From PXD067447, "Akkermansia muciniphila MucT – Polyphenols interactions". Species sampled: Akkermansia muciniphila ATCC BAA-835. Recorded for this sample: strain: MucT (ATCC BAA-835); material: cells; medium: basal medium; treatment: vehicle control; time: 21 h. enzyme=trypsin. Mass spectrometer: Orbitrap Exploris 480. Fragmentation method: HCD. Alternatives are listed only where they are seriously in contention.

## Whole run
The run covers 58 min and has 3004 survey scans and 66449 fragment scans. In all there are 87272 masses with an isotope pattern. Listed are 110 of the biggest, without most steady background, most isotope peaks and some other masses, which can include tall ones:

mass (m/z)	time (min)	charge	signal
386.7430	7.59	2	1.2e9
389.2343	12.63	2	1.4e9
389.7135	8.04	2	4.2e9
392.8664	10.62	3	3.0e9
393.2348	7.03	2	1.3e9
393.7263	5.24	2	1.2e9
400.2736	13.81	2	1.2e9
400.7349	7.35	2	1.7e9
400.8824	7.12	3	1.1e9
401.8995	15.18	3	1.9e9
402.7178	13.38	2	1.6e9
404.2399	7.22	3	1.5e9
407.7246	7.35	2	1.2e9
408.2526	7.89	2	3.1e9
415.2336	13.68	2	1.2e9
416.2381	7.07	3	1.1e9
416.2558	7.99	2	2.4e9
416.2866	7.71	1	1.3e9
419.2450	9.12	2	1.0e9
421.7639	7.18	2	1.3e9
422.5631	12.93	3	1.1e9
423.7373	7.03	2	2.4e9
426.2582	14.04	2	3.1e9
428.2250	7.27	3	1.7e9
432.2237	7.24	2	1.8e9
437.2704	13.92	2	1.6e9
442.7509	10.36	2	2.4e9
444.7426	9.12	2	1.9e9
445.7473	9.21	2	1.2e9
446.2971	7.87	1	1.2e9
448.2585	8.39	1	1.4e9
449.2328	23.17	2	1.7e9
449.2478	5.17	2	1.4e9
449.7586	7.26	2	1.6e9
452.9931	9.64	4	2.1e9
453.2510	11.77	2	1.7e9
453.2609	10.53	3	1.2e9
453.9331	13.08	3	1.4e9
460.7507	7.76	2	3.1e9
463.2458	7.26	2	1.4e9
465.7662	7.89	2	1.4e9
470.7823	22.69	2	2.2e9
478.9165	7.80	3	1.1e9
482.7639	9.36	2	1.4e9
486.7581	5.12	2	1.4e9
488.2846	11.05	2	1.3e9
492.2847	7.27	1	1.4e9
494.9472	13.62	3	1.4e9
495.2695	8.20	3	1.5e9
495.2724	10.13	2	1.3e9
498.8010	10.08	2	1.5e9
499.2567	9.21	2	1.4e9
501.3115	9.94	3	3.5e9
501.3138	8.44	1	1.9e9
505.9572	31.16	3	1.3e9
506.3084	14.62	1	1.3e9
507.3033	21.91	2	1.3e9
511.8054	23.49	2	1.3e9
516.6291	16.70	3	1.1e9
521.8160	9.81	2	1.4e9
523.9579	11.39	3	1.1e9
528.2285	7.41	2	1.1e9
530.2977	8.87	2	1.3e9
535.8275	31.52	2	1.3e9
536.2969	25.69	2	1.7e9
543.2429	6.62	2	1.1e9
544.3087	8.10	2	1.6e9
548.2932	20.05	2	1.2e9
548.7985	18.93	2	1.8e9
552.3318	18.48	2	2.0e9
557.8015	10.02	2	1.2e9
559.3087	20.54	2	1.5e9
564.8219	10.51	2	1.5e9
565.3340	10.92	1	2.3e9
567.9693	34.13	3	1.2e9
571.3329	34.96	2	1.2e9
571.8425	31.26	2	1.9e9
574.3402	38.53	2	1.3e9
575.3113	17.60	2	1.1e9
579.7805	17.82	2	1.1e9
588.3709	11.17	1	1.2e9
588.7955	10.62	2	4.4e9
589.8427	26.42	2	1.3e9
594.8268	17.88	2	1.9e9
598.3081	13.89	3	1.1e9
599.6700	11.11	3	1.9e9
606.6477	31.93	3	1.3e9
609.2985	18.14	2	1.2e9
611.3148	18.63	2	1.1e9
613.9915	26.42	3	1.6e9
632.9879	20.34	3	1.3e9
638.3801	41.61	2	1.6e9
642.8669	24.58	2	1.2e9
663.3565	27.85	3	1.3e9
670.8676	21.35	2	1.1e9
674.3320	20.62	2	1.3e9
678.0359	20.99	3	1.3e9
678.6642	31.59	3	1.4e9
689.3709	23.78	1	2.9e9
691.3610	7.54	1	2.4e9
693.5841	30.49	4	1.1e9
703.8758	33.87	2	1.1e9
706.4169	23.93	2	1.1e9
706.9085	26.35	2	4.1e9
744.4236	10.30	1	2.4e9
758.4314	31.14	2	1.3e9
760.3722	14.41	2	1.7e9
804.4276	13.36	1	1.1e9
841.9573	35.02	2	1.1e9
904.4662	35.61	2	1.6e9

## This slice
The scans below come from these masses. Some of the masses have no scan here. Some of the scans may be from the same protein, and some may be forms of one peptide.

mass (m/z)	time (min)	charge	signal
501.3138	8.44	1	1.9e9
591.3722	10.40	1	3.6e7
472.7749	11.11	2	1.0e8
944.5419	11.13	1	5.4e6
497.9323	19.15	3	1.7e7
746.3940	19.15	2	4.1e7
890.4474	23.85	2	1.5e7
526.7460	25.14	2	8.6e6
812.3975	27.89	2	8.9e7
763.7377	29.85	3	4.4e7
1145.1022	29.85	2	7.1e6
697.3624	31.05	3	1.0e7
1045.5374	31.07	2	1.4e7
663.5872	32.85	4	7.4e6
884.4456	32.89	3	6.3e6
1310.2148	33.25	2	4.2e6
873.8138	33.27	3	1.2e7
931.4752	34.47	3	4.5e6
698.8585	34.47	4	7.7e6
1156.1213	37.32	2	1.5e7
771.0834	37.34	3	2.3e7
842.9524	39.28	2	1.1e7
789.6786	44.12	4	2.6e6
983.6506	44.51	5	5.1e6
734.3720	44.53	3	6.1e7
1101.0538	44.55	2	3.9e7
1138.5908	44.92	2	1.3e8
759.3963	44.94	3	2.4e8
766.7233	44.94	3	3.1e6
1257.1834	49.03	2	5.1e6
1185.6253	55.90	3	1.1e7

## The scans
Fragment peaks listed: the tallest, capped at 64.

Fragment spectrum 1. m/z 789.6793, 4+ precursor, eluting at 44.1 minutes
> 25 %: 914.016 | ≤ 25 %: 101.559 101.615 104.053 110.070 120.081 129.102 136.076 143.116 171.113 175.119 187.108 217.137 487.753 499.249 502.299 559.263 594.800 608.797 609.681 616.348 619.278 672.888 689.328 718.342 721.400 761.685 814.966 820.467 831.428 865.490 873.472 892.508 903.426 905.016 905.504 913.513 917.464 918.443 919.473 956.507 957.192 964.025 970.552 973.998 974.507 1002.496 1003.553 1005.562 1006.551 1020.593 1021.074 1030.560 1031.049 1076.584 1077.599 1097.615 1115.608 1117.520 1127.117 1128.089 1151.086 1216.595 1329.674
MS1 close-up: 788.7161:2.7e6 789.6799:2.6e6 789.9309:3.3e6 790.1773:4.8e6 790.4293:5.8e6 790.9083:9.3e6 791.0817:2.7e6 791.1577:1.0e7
Fragment assignments: 175.12 y1 +R; 502.30 y10(2+); 616.35 y12(2+) +ID; 672.89 y13(2+) +L; 814.97 y16(2+) +GNL; 865.49 y17(2+) +T; 914.02 y18(2+) +P; 609.68 y18(3+); 970.55 y19(2+) +I; 1077.60 y21(2+) +DV; 171.11 b2 +LG; 499.25 b5 +DNV; 903.43 b8 +KM(+15.99)E; 1002.50 b9 +V; 1117.52 b10 +D; 559.26 b10(2+); 1216.60 b11 +V; 608.80 b11(2+); 1329.67 b12 +I; 905.02 y18-18(2+); 905.50 y18-17(2+); 143.12 a2; 104.05 imm(M); 120.08 imm(F)
Candidates, best first:
1. LGDNVKM(+15.99)EVDVIPTGNLLIDRALGVGGFAR, 0.90
From: Protein RecA (recA, B2UPW5)

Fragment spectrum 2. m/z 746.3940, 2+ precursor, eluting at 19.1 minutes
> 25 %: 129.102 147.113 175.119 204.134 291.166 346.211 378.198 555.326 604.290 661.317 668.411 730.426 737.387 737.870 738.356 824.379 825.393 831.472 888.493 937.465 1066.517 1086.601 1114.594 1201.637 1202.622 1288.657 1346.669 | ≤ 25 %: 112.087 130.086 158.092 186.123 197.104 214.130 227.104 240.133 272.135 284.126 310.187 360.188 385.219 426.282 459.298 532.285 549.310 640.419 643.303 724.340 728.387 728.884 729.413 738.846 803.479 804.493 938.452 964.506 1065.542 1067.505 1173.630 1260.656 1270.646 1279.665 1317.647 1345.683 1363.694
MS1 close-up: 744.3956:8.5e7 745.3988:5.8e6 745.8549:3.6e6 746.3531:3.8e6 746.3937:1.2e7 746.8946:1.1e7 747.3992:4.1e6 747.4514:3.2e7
Fragment assignments: 147.11 y1 +K; 204.13 y2 +G; 291.17 y3 +S; 378.20 y4 +S; 604.29 y6 +PE; 661.32 y7 +G; 824.38 y8 +Y; 937.47 y9 +I; 1066.52 y10 +E; 214.13 b2 +GR; 426.28 b4 +IV; 555.33 b5 +E; 668.41 b6 +I; 831.47 b7 +Y; 888.49 b8 +G; 1114.59 b10 +PE; 1201.64 b11 +S; 1288.66 b12 +S; 1345.68 b13 +G; 129.10 y1-18; 130.09 y1-17; 186.12 y2-18; 360.19 y4-18; 643.30 y7-18; 1260.66 y12-18; 197.10 b2-17; 310.19 b3-17; 1270.65 b12-18; 640.42 a6; 803.48 a7; 1086.60 a10; 1173.63 a11; 737.39 parent-18(2+); 227.10 internal-PE; 284.13 internal-GPE; 112.09 imm(R-17)
Candidates, best first:
1. GRIVEIYGPESSGK, 0.99
From: Protein RecA (recA, B2UPW5)

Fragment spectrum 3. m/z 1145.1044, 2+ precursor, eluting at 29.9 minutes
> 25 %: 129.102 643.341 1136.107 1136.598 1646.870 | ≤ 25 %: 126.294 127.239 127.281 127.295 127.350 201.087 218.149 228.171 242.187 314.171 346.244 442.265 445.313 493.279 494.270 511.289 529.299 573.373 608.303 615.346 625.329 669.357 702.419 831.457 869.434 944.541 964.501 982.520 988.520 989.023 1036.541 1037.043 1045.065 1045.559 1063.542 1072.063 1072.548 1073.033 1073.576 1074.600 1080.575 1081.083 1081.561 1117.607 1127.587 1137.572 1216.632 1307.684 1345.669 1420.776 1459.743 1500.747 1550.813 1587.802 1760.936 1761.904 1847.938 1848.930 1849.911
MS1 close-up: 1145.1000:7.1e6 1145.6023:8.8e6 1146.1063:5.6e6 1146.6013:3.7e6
Fragment assignments: 218.15 y2 +AK; 346.24 y3 +K; 445.31 y4 +V; 573.37 y5 +Q; 702.42 y6 +E; 831.46 y7 +E; 944.54 y8 +I; 1073.58 y9 +E; 1307.68 y11 +YA; 1420.78 y12 +L; 1646.87 y14 +PE; 1847.94 y16 +SN; 988.52 y17(2+) +K; 1045.07 y18(2+) +L; 1080.58 y19(2+) +A; 201.09 b2 +EA; 314.17 b3 +L; 442.27 b4 +K; 529.30 b5 +S; 643.34 b6 +N; 869.43 b8 +PE; 982.52 b9 +L; 1216.63 b11 +YA; 1345.67 b12 +E; 1587.80 b14 +IE; 1036.54 b18(2+); 1072.06 b19(2+) +A; 129.10 y1-18; 511.29 b5-18; 625.33 b6-18; 964.50 b9-18; 1127.59 b10-18; 1063.54 b19-17(2+); 615.35 a6; 1136.11 parent-18(2+); 1136.60 parent-17(2+); 228.17 internal-VK; 242.19 internal-LK; 989.02 y17(2+) iso1; 1037.04 b18(2+) iso1; 1045.56 y18(2+) iso1; 1081.08 y19(2+) iso1; 1848.93 y16 iso1
Candidates, best first:
1. EALKSNPELYAEIEEQVKAK, 0.99
From: Protein RecA (recA, B2UPW5)

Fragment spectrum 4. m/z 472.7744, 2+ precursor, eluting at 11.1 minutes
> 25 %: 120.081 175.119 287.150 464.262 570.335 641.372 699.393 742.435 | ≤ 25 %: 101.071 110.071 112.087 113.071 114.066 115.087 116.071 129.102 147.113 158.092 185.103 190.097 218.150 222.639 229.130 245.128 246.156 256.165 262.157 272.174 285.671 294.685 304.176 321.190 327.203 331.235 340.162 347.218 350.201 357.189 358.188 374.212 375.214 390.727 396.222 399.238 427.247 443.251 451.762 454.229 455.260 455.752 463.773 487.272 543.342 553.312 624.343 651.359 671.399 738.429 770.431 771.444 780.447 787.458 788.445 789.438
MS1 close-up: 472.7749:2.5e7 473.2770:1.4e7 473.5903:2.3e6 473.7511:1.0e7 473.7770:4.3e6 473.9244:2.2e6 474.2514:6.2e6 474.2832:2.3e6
Fragment assignments: 175.12 y1 +R; 246.16 y2 +A; 374.21 y3 +Q; 570.34 y5 +PV; 285.67 y5(2+); 641.37 y6 +A; 321.19 y6(2+); 399.24 y7(2+) +R; 304.18 b2 +FR; 375.21 b3 +A; 699.39 b6 +PVQ; 350.20 b6(2+); 770.43 b7 +A; 158.09 y1-17; 229.13 y2-17; 357.19 y3-17; 553.31 y5-17; 624.34 y6-17; 780.45 y7-17; 390.73 y7-17(2+); 287.15 b2-17; 358.19 b3-17; 347.22 a3; 671.40 a6; 742.44 a7; 463.77 parent-18(2+); 464.26 parent-17(2+); 396.22 internal-APVQ; 101.07 imm(Q); 112.09 imm(R-17); 120.08 imm(F)
Candidates, best first:
1. FRAPVQAR, 0.85

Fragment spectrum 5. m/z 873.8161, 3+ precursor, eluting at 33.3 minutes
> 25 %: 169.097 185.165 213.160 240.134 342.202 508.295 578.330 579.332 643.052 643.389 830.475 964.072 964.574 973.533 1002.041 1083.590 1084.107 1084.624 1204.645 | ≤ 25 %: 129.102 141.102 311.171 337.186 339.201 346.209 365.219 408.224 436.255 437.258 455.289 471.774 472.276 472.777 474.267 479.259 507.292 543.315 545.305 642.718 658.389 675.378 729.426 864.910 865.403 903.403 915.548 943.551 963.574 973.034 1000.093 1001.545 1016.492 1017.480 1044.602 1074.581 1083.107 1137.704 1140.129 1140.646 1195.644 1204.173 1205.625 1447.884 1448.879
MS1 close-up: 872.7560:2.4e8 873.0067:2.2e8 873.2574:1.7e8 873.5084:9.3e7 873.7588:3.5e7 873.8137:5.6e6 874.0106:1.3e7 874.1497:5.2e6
Fragment assignments: 346.21 y3 +AQK; 474.27 y4 +Q; 545.31 y5 +A; 658.39 y6 +I; 729.43 y7 +A; 365.22 y7(2+); 830.48 y8 +T; 943.55 y9 +L; 1044.60 y10 +T; 973.03 y19(2+); 1001.55 y20(2+) +G; 213.16 b2 +IV; 342.20 b3 +E; 455.29 b4 +I; 675.38 b6 +YG; 129.10 y1-18; 185.17 a2; 1002.04 y20(2+) iso1
Candidates, best first:
1. IVEIYGPESSGKTTLTLTAIAQAQK, 0.99
From: Protein RecA (recA, B2UPW5)
Probably co-isolated: APAAPAVPPVAAAPAAPAAPPAAAAPTIPLRPAGLGGGIK, 4+, precursor 872.50. Ions: 169.10 b2; 240.13 b3; 311.17 b4; 408.22 b5; 479.26 b6; 578.33 b7

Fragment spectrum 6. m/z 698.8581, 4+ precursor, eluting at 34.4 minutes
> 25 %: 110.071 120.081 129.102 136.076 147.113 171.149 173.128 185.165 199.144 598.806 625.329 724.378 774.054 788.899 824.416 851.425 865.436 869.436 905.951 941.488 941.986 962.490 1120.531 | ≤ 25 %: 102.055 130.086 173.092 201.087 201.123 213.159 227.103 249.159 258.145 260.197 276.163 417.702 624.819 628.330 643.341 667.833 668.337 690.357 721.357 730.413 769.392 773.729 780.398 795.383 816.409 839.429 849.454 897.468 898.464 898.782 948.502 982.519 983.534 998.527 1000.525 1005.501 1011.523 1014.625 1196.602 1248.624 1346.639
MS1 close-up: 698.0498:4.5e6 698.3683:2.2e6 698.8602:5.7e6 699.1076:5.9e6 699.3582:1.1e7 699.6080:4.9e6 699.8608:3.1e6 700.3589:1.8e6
Against scan 3, the neutral mass is about 503.21 Da heavier. Recurring here: that scan's b2, b6, b8 and b9. Shifted by that mass: scan 3's y2 to 721.36 (y6 here), y3 to 849.45 (y7 here).
Fragment assignments: 147.11 y1 +K; 721.36 y6; 849.45 y7 +K; 667.83 y11(2+); 724.38 y12(2+) +I; 788.90 y13(2+) +E; 824.42 y14(2+) +A; 905.95 y15(2+) +Y; 962.49 y16(2+) +L; 201.09 b2 +EA; 643.34 b6; 869.44 b8 +PE; 982.52 b9 +L; 129.10 y1-18; 130.09 y1-17; 258.15 y2-18; 625.33 b6-18; 851.43 b8-18; 102.06 a1; 173.09 a2; 136.08 imm(Y); 668.34 y11(2+) iso1
Candidates, best first:
1. EALKSNPELYAEIEEQVKAKMDEK, 0.99
From: Protein RecA (recA, B2UPW5)

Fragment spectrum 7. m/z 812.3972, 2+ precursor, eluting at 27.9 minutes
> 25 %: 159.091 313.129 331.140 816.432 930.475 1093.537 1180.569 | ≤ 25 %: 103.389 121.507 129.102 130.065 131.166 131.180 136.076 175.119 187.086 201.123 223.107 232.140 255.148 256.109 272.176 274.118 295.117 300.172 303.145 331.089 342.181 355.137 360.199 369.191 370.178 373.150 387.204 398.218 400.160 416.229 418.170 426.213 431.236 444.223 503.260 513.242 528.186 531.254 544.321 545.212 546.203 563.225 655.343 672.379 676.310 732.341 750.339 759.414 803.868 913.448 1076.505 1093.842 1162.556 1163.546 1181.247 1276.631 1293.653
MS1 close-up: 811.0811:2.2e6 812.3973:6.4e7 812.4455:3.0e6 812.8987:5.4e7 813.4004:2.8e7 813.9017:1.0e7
Fragment assignments: 175.12 y1 +R; 232.14 y2 +G; 360.20 y3 +Q; 431.24 y4 +A; 544.32 y5 +I; 672.38 y6 +Q; 759.41 y7 +S; 816.43 y8 +G; 930.48 y9 +N; 1093.54 y10 +Y; 1180.57 y11 +S; 1293.65 y12 +I; 331.14 b3 +GSW; 444.22 b4 +I; 531.25 b5 +S; 913.45 y9-17; 1076.51 y10-17; 1162.56 y11-18; 1163.55 y11-17; 1276.63 y12-17; 313.13 b3-18; 426.21 b4-18; 513.24 b5-18; 676.31 b6-18; 303.15 a3; 416.23 a4; 503.26 a5; 201.12 internal-IS; 256.11 internal-SW-18; 272.18 internal-WI-28; 274.12 internal-SW; 300.17 internal-WI; 369.19 internal-SWI-18; 387.20 internal-SWI; 136.08 imm(Y); 159.09 imm(W)
Candidates, best first:
1. GSWISYNGSQIAQGR, 0.99
From: Protein RecA (recA, B2UPW5)

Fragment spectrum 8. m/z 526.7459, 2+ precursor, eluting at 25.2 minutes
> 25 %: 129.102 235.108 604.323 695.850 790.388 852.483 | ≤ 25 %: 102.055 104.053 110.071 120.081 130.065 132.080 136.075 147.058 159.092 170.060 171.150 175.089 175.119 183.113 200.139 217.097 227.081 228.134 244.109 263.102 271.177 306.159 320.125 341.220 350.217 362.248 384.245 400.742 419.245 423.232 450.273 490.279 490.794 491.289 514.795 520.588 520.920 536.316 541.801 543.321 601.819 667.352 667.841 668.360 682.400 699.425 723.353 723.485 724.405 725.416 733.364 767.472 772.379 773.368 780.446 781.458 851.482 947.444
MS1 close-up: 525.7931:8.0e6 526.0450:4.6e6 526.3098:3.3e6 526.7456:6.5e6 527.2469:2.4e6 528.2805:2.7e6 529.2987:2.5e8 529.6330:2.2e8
Fragment assignments: 175.12 y1 +R; 306.16 y2 +M; 419.25 y3 +I; 490.28 y4 +A; 604.32 y5 +N; 733.36 y6 +E; 790.39 y7 +G; 263.10 b2 +DF; 320.13 b3 +G; 772.38 y7-18; 773.37 y7-17; 235.11 a2; 102.06 imm(E); 104.05 imm(M); 120.08 imm(F)
Candidates, best first:
1. DFGENAIMR, 0.99
From: Protein RecA (recA, B2UPW5)

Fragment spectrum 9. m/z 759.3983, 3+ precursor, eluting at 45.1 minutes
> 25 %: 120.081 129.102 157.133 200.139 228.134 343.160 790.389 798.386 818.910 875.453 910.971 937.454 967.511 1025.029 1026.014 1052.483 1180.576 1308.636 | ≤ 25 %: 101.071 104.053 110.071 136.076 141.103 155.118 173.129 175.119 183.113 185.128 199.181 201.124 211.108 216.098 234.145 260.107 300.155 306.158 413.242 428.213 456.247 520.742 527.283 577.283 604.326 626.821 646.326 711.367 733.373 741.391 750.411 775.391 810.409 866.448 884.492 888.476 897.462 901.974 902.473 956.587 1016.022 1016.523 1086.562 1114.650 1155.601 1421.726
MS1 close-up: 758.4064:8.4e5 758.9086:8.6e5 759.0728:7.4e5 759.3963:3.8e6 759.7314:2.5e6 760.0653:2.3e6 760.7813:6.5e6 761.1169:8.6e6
Against scan 8, this peptide measures about 1223.70 Da heavier. Shared peaks include scan 8's y1, y2, y5, y6 and y7.
Fragment assignments: 175.12 y1 +R; 306.16 y2 +M; 604.33 y5 +NAI; 733.37 y6 +E; 790.39 y7 +G; 937.45 y8 +F; 1052.48 y9 +D; 1180.58 y10 +K; 1308.64 y11 +Q; 1421.73 y12 +I; 711.37 y12(2+); 775.39 y13(2+) +Q; 818.91 y14(2+) +S; 875.45 y15(2+) +L; 910.97 y16(2+) +A; 967.51 y17(2+) +L; 1025.03 y18(2+) +D; 228.13 b2 +NL; 343.16 b3 +D; 456.25 b4 +L; 527.28 b5 +A; 866.45 y15-18(2+); 901.97 y16-18(2+); 1016.02 y18-18(2+); 1016.52 y18-17(2+); 211.11 b2-17; 200.14 a2; 157.13 internal-LA-28; 173.13 internal-LS-28; 183.11 internal-LS-18; 185.13 internal-LA; 201.12 internal-LS; 216.10 internal-SQ; 300.16 internal-DLA; 413.24 internal-LDLA; 428.21 internal-ENAI; 101.07 imm(Q); 104.05 imm(M); 120.08 imm(F); 902.47 y16-18(2+) iso1
Candidates, best first:
1. NLDLALSQIQKDFGENAIMR, 0.99
From: Protein RecA (recA, B2UPW5)

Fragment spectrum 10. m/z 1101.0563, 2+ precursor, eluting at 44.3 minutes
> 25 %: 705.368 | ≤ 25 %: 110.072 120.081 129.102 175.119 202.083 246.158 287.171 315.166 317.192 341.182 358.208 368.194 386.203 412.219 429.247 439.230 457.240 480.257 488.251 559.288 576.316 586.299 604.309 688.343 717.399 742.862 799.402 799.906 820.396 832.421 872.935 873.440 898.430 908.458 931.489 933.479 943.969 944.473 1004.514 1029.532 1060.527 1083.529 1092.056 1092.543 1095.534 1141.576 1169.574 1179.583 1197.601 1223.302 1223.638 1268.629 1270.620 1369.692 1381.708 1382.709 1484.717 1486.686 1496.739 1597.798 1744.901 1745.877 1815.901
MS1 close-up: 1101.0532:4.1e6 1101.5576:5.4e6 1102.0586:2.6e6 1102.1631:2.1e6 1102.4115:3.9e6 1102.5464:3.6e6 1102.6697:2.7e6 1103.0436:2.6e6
Fragment assignments: 175.12 y1 +R; 246.16 y2 +A; 317.19 y3 +A; 480.26 y4 +Y; 705.37 y6 +PQ; 820.40 y7 +D; 933.48 y8 +L; 1004.51 y9 +A; 1141.58 y10 +H; 1270.62 y11 +E; 1369.69 y12 +V; 1484.72 y13 +D; 742.86 y13(2+); 1597.80 y14 +I; 799.40 y14(2+); 872.94 y15(2+) +F; 1815.90 y16 +A; 908.46 y16(2+); 943.97 y17(2+) +A; 202.08 b3 +SGG; 315.17 b4 +L; 386.20 b5 +A; 457.24 b6 +A; 604.31 b7 +F; 717.40 b8 +I; 832.42 b9 +D; 931.49 b10 +V; 1060.53 b11 +E; 1197.60 b12 +H; 1268.63 b13 +A; 1381.71 b14 +L; 1496.74 b15 +D; 688.34 y6-17; 368.19 b5-18; 439.23 b6-18; 586.30 b7-18; 1179.58 b12-18; 287.17 a4; 358.21 a5; 429.25 a6; 576.32 a7; 1092.06 parent-18(2+); 1092.54 parent-17(2+); 110.07 imm(H); 120.08 imm(F); 799.91 y14(2+) iso1; 873.44 y15(2+) iso1; 944.47 y17(2+) iso1; 1382.71 b14 iso1
Candidates, best first:
1. SGGLAAFIDVEHALDPQYAAR, 0.99
From: Protein RecA (recA, B2UPW5)

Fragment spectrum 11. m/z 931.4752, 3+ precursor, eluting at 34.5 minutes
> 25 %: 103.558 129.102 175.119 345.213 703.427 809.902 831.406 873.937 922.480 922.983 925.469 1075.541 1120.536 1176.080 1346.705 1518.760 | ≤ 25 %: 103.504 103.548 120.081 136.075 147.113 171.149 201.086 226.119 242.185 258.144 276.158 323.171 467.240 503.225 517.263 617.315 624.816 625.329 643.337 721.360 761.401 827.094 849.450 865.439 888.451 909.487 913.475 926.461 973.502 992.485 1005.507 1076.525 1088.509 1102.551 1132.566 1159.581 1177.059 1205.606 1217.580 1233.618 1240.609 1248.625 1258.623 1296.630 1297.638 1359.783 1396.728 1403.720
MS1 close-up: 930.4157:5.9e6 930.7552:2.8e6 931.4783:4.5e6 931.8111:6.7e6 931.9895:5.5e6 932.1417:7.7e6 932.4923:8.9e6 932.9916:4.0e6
Same neutral mass as scan 6, at another charge and at about the same time. Shared peaks include scan 6's b2, b6, y1, y6 and y7.
Fragment assignments: 147.11 y1 +K; 276.16 y2 +E; 721.36 y6; 849.45 y7 +K; 1205.61 y10 +EQV; 1075.54 y18(2+); 1132.57 y19(2+) +N; 1176.08 y20(2+) +S; 201.09 b2 +EA; 643.34 b6; 129.10 y1-18; 258.14 y2-18; 625.33 b6-18; 925.47 parent-18(3+); 136.08 imm(Y)
Candidates, best first:
1. EALKSNPELYAEIEEQVKAKMDEK, 0.90
From: Protein RecA (recA, B2UPW5)
Probably co-isolated: YFRPAEVEQLLGDPTK, 2+, precursor 931.99. Ions: 345.21 y3; 467.24 b3; 517.26 y5; 992.49 b8; 1346.71 b11; 1396.73 y13; 1518.76 b13

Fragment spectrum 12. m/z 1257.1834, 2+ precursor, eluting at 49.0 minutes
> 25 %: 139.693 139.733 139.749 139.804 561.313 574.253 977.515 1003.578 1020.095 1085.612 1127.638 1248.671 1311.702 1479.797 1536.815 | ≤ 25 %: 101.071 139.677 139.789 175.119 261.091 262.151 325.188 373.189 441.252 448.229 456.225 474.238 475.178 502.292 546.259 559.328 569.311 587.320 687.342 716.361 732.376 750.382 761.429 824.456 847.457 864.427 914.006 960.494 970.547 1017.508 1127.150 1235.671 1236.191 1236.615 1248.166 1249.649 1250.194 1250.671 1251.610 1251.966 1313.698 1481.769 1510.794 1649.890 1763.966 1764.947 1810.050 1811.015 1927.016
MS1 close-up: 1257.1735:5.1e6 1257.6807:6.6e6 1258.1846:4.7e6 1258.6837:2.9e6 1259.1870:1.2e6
Against scan 1, the neutral mass is about 642.34 Da lighter. The peaks in common include scan 1's y1, y18(2+) and y19(2+). Shifted by that mass: scan 1's b8 to 261.09 (b2 here), b10 to 475.18 (b4 here), b11 to 574.25 (b5 here), b12 to 687.34 (b6 here).
Fragment assignments: 175.12 y1 +R; 1003.58 y10; 914.01 y18(2+); 970.55 y19(2+) +I; 1020.10 y20(2+) +V; 1127.15 y22(2+) +VD; 261.09 b2 +ME; 475.18 b4 +VD; 574.25 b5 +V; 687.34 b6 +I; 1510.79 b14; 546.26 a5; 1248.17 parent-18(2+); 1248.67 parent-17(2+)
Candidates, best first:
1. MEVDVIPTGNLLIDRALGVGGFAR, 0.90
From: Protein RecA (recA, B2UPW5)
Probably co-isolated: MLQTLYNLGPAPEPNLTVLWSR, 2+, precursor 1257.17. Ions: 262.15 y2; 373.19 b3; 448.23 y3; 474.24 b4; 561.31 y4; 587.32 b5; 750.38 b6; 761.43 y6; 864.43 b7; 977.52 b8; 1085.61 y9; 1311.70 y11; 1479.80 y13; 1536.82 y14; 1649.89 y15; 1927.02 y17

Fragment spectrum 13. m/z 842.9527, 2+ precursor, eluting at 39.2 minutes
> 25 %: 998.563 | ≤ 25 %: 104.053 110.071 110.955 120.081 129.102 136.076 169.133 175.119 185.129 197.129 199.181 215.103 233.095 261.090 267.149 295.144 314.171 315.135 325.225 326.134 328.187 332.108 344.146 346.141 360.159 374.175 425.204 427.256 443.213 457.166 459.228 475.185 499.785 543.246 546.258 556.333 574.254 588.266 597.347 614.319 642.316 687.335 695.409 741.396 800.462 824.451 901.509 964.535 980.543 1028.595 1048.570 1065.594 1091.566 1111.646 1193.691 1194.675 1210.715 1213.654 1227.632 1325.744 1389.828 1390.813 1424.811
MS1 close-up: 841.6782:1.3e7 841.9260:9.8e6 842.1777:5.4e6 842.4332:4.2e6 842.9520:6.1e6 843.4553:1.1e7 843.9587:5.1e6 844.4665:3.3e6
Against scan 12, this peptide measures about 828.46 Da lighter. Shared peaks include scan 12's b2, b4, b5, b6 and y1. Moved by the same mass, divided by the ion's charge: that scan's y18(2+) to 499.79 (y9(2+) here).
Fragment assignments: 175.12 y1 +R; 800.46 y7; 901.51 y8 +T; 998.56 y9 +P; 499.79 y9(2+); 1111.65 y10 +I; 556.33 y10(2+); 1210.72 y11 +V; 1325.74 y12 +D; 1424.81 y13 +V; 261.09 b2 +ME; 360.16 b3 +V; 475.19 b4 +D; 574.25 b5 +V; 687.34 b6 +I; 980.54 y9-18; 1193.69 y11-17; 597.35 y11-17(2+); 233.10 a2; 546.26 a5; 215.10 internal-VD; 314.17 internal-VDV; 326.13 internal-EVD-18; 328.19 internal-DVI; 344.15 internal-EVD; 427.26 internal-VDVI; 443.21 internal-EVDV; 104.05 imm(M)
Candidates, best first:
1. MEVDVIPTGNLLIDR, 0.99
From: Protein RecA (recA, B2UPW5)

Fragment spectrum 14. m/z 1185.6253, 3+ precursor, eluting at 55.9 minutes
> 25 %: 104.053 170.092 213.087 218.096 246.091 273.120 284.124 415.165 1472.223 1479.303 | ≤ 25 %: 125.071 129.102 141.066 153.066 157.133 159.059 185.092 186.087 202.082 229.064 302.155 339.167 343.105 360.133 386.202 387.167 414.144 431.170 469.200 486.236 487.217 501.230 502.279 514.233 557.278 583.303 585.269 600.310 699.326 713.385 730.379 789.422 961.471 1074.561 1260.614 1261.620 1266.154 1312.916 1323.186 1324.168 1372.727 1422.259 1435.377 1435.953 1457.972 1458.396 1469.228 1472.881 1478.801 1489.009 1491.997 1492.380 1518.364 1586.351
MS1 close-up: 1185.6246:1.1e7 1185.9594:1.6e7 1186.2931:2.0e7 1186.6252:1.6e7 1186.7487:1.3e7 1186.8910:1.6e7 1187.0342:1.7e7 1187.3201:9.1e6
Fragment assignments: 502.28 y5; 789.42 y8 +STV; 961.47 y10 +GD; 1074.56 y11 +I; 1260.61 y13 +GE; 202.08 b2 +SN; 273.12 b3 +A; 386.20 b4 +I; 501.23 b5 +D; 713.39 b7 +VI; 1261.62 y13 iso1
Candidates, best first:
1. SNAIDVIVVDSVAALVTKQELEGEIGDSTVGAQAR, 0.90
From: Protein RecA (recA, B2UPW5)

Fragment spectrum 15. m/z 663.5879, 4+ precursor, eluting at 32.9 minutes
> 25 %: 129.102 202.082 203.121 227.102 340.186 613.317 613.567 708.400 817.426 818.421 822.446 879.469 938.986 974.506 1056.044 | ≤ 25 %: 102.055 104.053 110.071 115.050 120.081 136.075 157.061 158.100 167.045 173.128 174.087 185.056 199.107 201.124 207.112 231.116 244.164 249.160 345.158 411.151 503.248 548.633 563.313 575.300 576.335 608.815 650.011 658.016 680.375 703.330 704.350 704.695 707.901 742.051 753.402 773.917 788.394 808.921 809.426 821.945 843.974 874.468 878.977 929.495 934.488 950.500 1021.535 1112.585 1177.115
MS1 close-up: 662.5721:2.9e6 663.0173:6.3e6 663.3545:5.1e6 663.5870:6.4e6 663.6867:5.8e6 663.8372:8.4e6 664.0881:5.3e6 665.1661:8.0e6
Fragment assignments: 576.34 y5; 950.50 y8 +KMD; 1021.54 y9 +A; 753.40 y13(2+); 874.47 y15(2+) +IE; 938.99 y16(2+) +E; 974.51 y17(2+) +A; 650.01 y17(3+); 1056.04 y18(2+) +Y; 704.35 y18(3+); 1112.59 y19(2+) +L; 742.05 y19(3+); 1177.12 y20(2+) +E; 817.43 y21(3+) +P; 613.32 y21(4+); 202.08 b2 +SN; 129.10 y1-18; 201.12 y2-17; 680.38 y12-17(2+); 808.92 y14-18(2+); 185.06 b2-17; 411.15 b4-17; 174.09 a2; 340.19 internal-PEL; 503.25 internal-PELY; 703.33 internal-PELYAE; 102.06 imm(E); 104.05 imm(M); 136.08 imm(Y); 613.57 y21(4+) iso1; 809.43 y14-18(2+) iso1
Candidates, best first:
1. SNPELYAEIEEQVKAKMDEKTAK, 0.99
From: Protein RecA (recA, B2UPW5)

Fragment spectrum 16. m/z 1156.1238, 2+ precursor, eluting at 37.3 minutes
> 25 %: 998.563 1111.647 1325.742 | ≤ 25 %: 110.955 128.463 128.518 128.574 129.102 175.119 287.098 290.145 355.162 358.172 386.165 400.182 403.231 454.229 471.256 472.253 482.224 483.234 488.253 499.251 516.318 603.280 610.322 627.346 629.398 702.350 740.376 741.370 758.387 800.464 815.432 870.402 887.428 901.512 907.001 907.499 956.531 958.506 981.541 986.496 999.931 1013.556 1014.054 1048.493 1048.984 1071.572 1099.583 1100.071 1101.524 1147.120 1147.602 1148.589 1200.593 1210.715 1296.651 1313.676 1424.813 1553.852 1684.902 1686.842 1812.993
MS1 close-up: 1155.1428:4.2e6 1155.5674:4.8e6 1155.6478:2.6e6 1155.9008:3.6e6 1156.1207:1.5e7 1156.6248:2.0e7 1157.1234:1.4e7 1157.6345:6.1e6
Against scan 13, this peptide measures about 626.34 Da heavier. Shared peaks include scan 13's y1, y7, y8, y9, y10, y11, y12 and y13. Moved by the same mass: scan 13's b2 to 887.43 (b8 here), b3 to 986.50 (b9 here), b4 to 1101.52 (b10 here), b5 to 1200.59 (b11 here), b6 to 1313.68 (b12 here).
Fragment assignments: 175.12 y1 +R; 290.15 y2 +D; 403.23 y3 +I; 516.32 y4 +L; 629.40 y5 +L; 800.46 y7 +GN; 901.51 y8 +T; 998.56 y9 +P; 1111.65 y10 +I; 1210.72 y11 +V; 1325.74 y12 +D; 1424.81 y13 +V; 1553.85 y14 +E; 1684.90 y15 +M; 1812.99 y16 +K; 907.00 y16(2+); 956.53 y17(2+) +V; 1013.56 y18(2+) +N; 1099.58 y20(2+) +GD; 400.18 b4; 499.25 b5 +V; 627.35 b6 +K; 758.39 b7 +M; 887.43 b8 +E; 986.50 b9 +V; 1101.52 b10 +D; 1200.59 b11 +V; 1313.68 b12 +I; 981.54 y9-17; 482.22 b5-17; 610.32 b6-17; 740.38 b7-18; 870.40 b8-17; 1296.65 b12-17; 471.26 a5; 958.51 a9; 1147.12 parent-18(2+); 1147.60 parent-17(2+); 287.10 internal-GDN; 386.17 internal-GDNV; 488.25 internal-VKME; 907.50 y16(2+) iso1; 1014.05 y18(2+) iso1
Candidates, best first:
1. LGDNVKMEVDVIPTGNLLIDR, 0.99
From: Protein RecA (recA, B2UPW5)

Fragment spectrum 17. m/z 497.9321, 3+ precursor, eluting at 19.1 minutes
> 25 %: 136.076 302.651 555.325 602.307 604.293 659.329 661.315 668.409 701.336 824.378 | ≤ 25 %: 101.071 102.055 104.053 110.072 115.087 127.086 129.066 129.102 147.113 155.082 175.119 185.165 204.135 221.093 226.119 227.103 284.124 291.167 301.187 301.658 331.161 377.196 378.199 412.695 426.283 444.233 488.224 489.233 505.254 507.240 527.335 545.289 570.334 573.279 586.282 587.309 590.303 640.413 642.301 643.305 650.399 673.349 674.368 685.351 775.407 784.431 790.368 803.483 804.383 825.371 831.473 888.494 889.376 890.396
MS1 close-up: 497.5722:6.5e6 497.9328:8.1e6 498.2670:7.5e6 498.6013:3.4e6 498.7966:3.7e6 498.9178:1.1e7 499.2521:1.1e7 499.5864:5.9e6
Same neutral mass as scan 2, in a different charge state and at about the same time. The peaks in common include that scan's b8, y1, y2, y3, y4, y6, y7 and y8.
Fragment assignments: 147.11 y1 +K; 204.14 y2 +G; 291.17 y3 +S; 378.20 y4 +S; 507.24 y5 +E; 604.29 y6 +P; 302.65 y6(2+); 661.32 y7 +G; 331.16 y7(2+); 824.38 y8 +Y; 412.70 y8(2+); 426.28 b4; 555.33 b5 +E; 668.41 b6 +I; 831.47 b7 +Y; 888.49 b8 +G; 129.10 y1-18; 489.23 y5-18; 586.28 y6-18; 643.31 y7-18; 650.40 b6-18; 640.41 a6; 803.48 a7; 127.09 internal-GP-28; 155.08 internal-GP; 221.09 internal-YG; 227.10 internal-PE; 284.12 internal-GPE; 102.06 imm(E); 136.08 imm(Y)
Candidates, best first:
1. GRIVEIYGPESSGK, 0.99
From: Protein RecA (recA, B2UPW5)
Probably co-isolated: RWTEQMGPQMAR, 3+, precursor 497.57. Ions: 175.12 y1; 377.20 y3; 444.23 b3; 505.25 y4; 573.28 b4; 602.31 y5; 659.33 y6; 701.34 b5; 790.37 y7

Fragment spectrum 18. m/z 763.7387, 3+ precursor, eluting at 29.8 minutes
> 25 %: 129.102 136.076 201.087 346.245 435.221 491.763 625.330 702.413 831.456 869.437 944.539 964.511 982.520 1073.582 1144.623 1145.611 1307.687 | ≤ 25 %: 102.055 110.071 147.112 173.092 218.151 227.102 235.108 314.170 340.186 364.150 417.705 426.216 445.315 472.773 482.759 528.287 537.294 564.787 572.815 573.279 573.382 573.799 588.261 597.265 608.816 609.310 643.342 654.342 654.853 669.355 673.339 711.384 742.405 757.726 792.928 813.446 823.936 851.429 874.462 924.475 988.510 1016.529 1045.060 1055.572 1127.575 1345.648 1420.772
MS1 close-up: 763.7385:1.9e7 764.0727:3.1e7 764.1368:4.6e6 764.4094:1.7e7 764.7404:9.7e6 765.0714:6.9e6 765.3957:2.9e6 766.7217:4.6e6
The same neutral mass as scan 3, at another charge and at about the same time. Recurring here: that scan's y6, y7, y8, y9, y11, y12, y17(2+) and y18(2+).
Fragment assignments: 147.11 y1 +K; 218.15 y2 +A; 346.25 y3 +K; 445.32 y4 +V; 702.41 y6 +EQ; 831.46 y7 +E; 944.54 y8 +I; 472.77 y8(2+); 1073.58 y9 +E; 537.29 y9(2+); 1144.62 y10 +A; 572.82 y10(2+); 1307.69 y11 +Y; 654.34 y11(2+); 1420.77 y12 +L; 823.94 y14(2+) +PE; 924.48 y16(2+) +SN; 988.51 y17(2+) +K; 1045.06 y18(2+) +L; 201.09 b2 +EA; 314.17 b3 +L; 643.34 b6 +KSN; 869.44 b8 +PE; 435.22 b8(2+); 982.52 b9 +L; 491.76 b9(2+); 608.82 b11(2+) +YA; 1345.65 b12 +E; 673.34 b12(2+); 129.10 y1-18; 813.45 y7-18; 1055.57 y9-18; 528.29 y9-18(2+); 625.33 b6-18; 851.43 b8-18; 426.22 b8-18(2+); 964.51 b9-18; 482.76 b9-18(2+); 1127.58 b10-18; 564.79 b10-17(2+); 102.06 a1; 173.09 a2; 757.73 parent-18(3+); 227.10 internal-PE; 235.11 internal-YA; 340.19 internal-PEL; 364.15 internal-YAE; 136.08 imm(Y)
Candidates, best first:
1. EALKSNPELYAEIEEQVKAK, 0.99
From: Protein RecA (recA, B2UPW5)

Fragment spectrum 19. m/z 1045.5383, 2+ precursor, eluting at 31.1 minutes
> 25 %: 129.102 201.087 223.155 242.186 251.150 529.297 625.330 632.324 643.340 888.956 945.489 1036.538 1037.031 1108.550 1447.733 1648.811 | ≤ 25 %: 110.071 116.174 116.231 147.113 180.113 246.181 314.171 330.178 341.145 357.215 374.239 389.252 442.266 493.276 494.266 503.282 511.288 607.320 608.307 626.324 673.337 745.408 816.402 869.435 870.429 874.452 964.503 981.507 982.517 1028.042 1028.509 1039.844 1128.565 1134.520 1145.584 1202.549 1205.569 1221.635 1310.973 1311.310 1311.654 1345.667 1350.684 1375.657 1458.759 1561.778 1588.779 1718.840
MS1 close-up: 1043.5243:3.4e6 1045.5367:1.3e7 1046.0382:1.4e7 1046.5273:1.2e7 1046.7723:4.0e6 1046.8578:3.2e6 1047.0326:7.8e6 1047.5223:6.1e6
Relative to scan 3, the neutral mass is about 199.13 Da lighter. The peaks in common include that scan's b2, b3, b4, b5, b6, b8, b9 and b12. Shifted by that mass: that scan's y3 to 147.11 (y1 here), y4 to 246.18 (y2 here), y5 to 374.24 (y3 here), y6 to 503.28 (y4 here), y7 to 632.32 (y5 here).
Fragment assignments: 147.11 y1 +K; 246.18 y2 +V; 374.24 y3 +Q; 503.28 y4 +E; 632.32 y5 +E; 745.41 y6 +I; 874.45 y7 +E; 945.49 y8 +A; 1108.55 y9 +Y; 1221.64 y10 +L; 1350.68 y11 +E; 1447.73 y12 +P; 1561.78 y13 +N; 1648.81 y14 +S; 888.96 y15(2+) +K; 201.09 b2 +EA; 314.17 b3 +L; 442.27 b4 +K; 529.30 b5 +S; 643.34 b6 +N; 869.44 b8 +PE; 982.52 b9 +L; 1145.58 b10 +Y; 1345.67 b12 +AE; 673.34 b12(2+); 1458.76 b13 +I; 129.10 y1-18; 357.22 y3-17; 511.29 b5-18; 625.33 b6-18; 964.50 b9-18; 1128.57 b10-17; 1036.54 parent-18(2+); 1037.03 parent-17(2+); 242.19 internal-LK; 330.18 internal-KSN; 341.15 internal-NPE
Candidates, best first:
1. EALKSNPELYAEIEEQVK, 0.99
From: Protein RecA (recA, B2UPW5)

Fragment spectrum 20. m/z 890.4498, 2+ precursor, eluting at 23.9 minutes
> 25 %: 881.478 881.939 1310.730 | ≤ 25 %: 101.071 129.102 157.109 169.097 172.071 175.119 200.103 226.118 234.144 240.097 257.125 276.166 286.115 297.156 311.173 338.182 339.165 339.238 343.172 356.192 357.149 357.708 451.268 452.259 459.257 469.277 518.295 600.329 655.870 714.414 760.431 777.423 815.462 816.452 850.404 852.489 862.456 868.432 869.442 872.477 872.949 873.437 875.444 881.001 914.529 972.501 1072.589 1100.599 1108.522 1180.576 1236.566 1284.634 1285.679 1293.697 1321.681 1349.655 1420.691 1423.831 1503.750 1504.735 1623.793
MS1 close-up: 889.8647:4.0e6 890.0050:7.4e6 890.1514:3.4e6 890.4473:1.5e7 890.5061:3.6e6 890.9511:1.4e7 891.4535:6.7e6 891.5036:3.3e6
Against scan 7, this peptide measures about 156.11 Da heavier. Recurring here: that scan's y1 and y11. Shifted by that mass: scan 7's b4 to 600.33 (b5 here).
Fragment assignments: 175.12 y1 +R; 1180.58 y11; 1623.79 y15; 600.33 b5; 850.40 b7 +SY; 1108.52 b10 +NGS; 1236.57 b11 +Q; 1349.66 b12 +I; 1420.69 b13 +A; 157.11 y1-18; 343.17 y3-17; 881.94 parent-17(2+); 101.07 imm(Q)
Candidates, best first:
1. RGSWISYNGSQIAQGR, 0.99
From: Protein RecA (recA, B2UPW5)
Probably co-isolated: QQVIPLKPDSLTPQSK, 2+, precursor 890.00. Ions: 234.14 y2; 257.13 b2; 356.19 b3; 459.26 y4; 469.28 b4; 875.44 y8; 972.50 y9; 1100.60 y10; 1310.73 y12

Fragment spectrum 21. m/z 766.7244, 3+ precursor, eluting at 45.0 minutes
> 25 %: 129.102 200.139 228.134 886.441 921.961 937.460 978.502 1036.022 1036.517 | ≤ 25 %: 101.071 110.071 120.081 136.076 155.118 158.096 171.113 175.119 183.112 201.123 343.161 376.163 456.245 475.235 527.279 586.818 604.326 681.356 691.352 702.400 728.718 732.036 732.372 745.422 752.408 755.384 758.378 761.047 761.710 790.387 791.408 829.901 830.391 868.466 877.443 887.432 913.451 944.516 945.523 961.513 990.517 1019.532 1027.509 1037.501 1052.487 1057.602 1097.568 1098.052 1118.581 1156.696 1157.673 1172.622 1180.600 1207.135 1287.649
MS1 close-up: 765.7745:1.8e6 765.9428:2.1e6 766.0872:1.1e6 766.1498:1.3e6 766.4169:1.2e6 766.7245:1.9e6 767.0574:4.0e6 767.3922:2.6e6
Fragment assignments: no ion series assigned
Candidates, best first: not identified

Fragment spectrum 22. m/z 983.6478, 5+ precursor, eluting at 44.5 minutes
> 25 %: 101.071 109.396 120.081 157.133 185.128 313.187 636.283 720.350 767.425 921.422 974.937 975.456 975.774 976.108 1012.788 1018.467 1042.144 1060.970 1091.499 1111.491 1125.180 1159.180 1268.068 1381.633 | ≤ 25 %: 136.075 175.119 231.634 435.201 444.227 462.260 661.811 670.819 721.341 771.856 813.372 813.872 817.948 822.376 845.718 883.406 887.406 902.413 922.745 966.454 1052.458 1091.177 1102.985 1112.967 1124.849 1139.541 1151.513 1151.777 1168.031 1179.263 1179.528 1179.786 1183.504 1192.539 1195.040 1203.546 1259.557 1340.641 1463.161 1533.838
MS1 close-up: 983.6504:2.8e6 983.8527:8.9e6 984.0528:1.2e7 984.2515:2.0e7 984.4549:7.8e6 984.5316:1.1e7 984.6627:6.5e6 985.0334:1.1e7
Fragment assignments: no ion series assigned
Candidates, best first: none found

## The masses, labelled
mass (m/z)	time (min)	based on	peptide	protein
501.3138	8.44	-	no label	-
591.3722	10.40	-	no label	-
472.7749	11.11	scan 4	FRAPVQAR	-
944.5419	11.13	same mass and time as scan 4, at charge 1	FRAPVQAR	-
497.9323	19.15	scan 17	GRIVEIYGPESSGK	recA
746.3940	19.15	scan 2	GRIVEIYGPESSGK	recA
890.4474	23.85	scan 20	RGSWISYNGSQIAQGR	recA
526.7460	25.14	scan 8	DFGENAIMR	recA
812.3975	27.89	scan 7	GSWISYNGSQIAQGR	recA
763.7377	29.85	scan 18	EALKSNPELYAEIEEQVKAK	recA
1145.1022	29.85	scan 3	EALKSNPELYAEIEEQVKAK	recA
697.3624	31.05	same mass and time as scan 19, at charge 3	EALKSNPELYAEIEEQVK	recA
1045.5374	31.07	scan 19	EALKSNPELYAEIEEQVK	recA
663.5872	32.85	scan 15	SNPELYAEIEEQVKAKMDEKTAK	recA
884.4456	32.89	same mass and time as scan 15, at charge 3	SNPELYAEIEEQVKAKMDEKTAK	recA
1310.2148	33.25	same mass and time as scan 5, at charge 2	IVEIYGPESSGKTTLTLTAIAQAQK	recA
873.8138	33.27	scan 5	IVEIYGPESSGKTTLTLTAIAQAQK	recA
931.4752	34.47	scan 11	EALKSNPELYAEIEEQVKAKMDEK	recA
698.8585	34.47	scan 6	EALKSNPELYAEIEEQVKAKMDEK	recA
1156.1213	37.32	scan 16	LGDNVKMEVDVIPTGNLLIDR	recA
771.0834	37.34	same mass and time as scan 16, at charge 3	LGDNVKMEVDVIPTGNLLIDR	recA
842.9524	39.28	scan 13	MEVDVIPTGNLLIDR	recA
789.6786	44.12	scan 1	LGDNVKM(+15.99)EVDVIPTGNLLIDRALGVGGFAR	recA
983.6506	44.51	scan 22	no label	-
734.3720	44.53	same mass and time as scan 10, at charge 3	SGGLAAFIDVEHALDPQYAAR	recA
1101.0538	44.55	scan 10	SGGLAAFIDVEHALDPQYAAR	recA
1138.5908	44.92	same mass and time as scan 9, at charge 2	NLDLALSQIQKDFGENAIMR	recA
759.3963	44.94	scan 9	NLDLALSQIQKDFGENAIMR	recA
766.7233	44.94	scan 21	no label	-
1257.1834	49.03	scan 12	MEVDVIPTGNLLIDRALGVGGFAR	recA
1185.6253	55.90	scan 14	SNAIDVIVVDSVAALVTKQELEGEIGDSTVGAQAR	recA

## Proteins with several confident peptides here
- Scans 1, 2, 3, 5, 6, 7, 8, 9, 10, 11, 12, 13, 14, 15, 16, 17, 18, 19 and 20: 16 peptides of Protein RecA (recA, B2UPW5). These scans cover residues 21-118, 147-181, 300-315 and 320-346 of its 346 residues.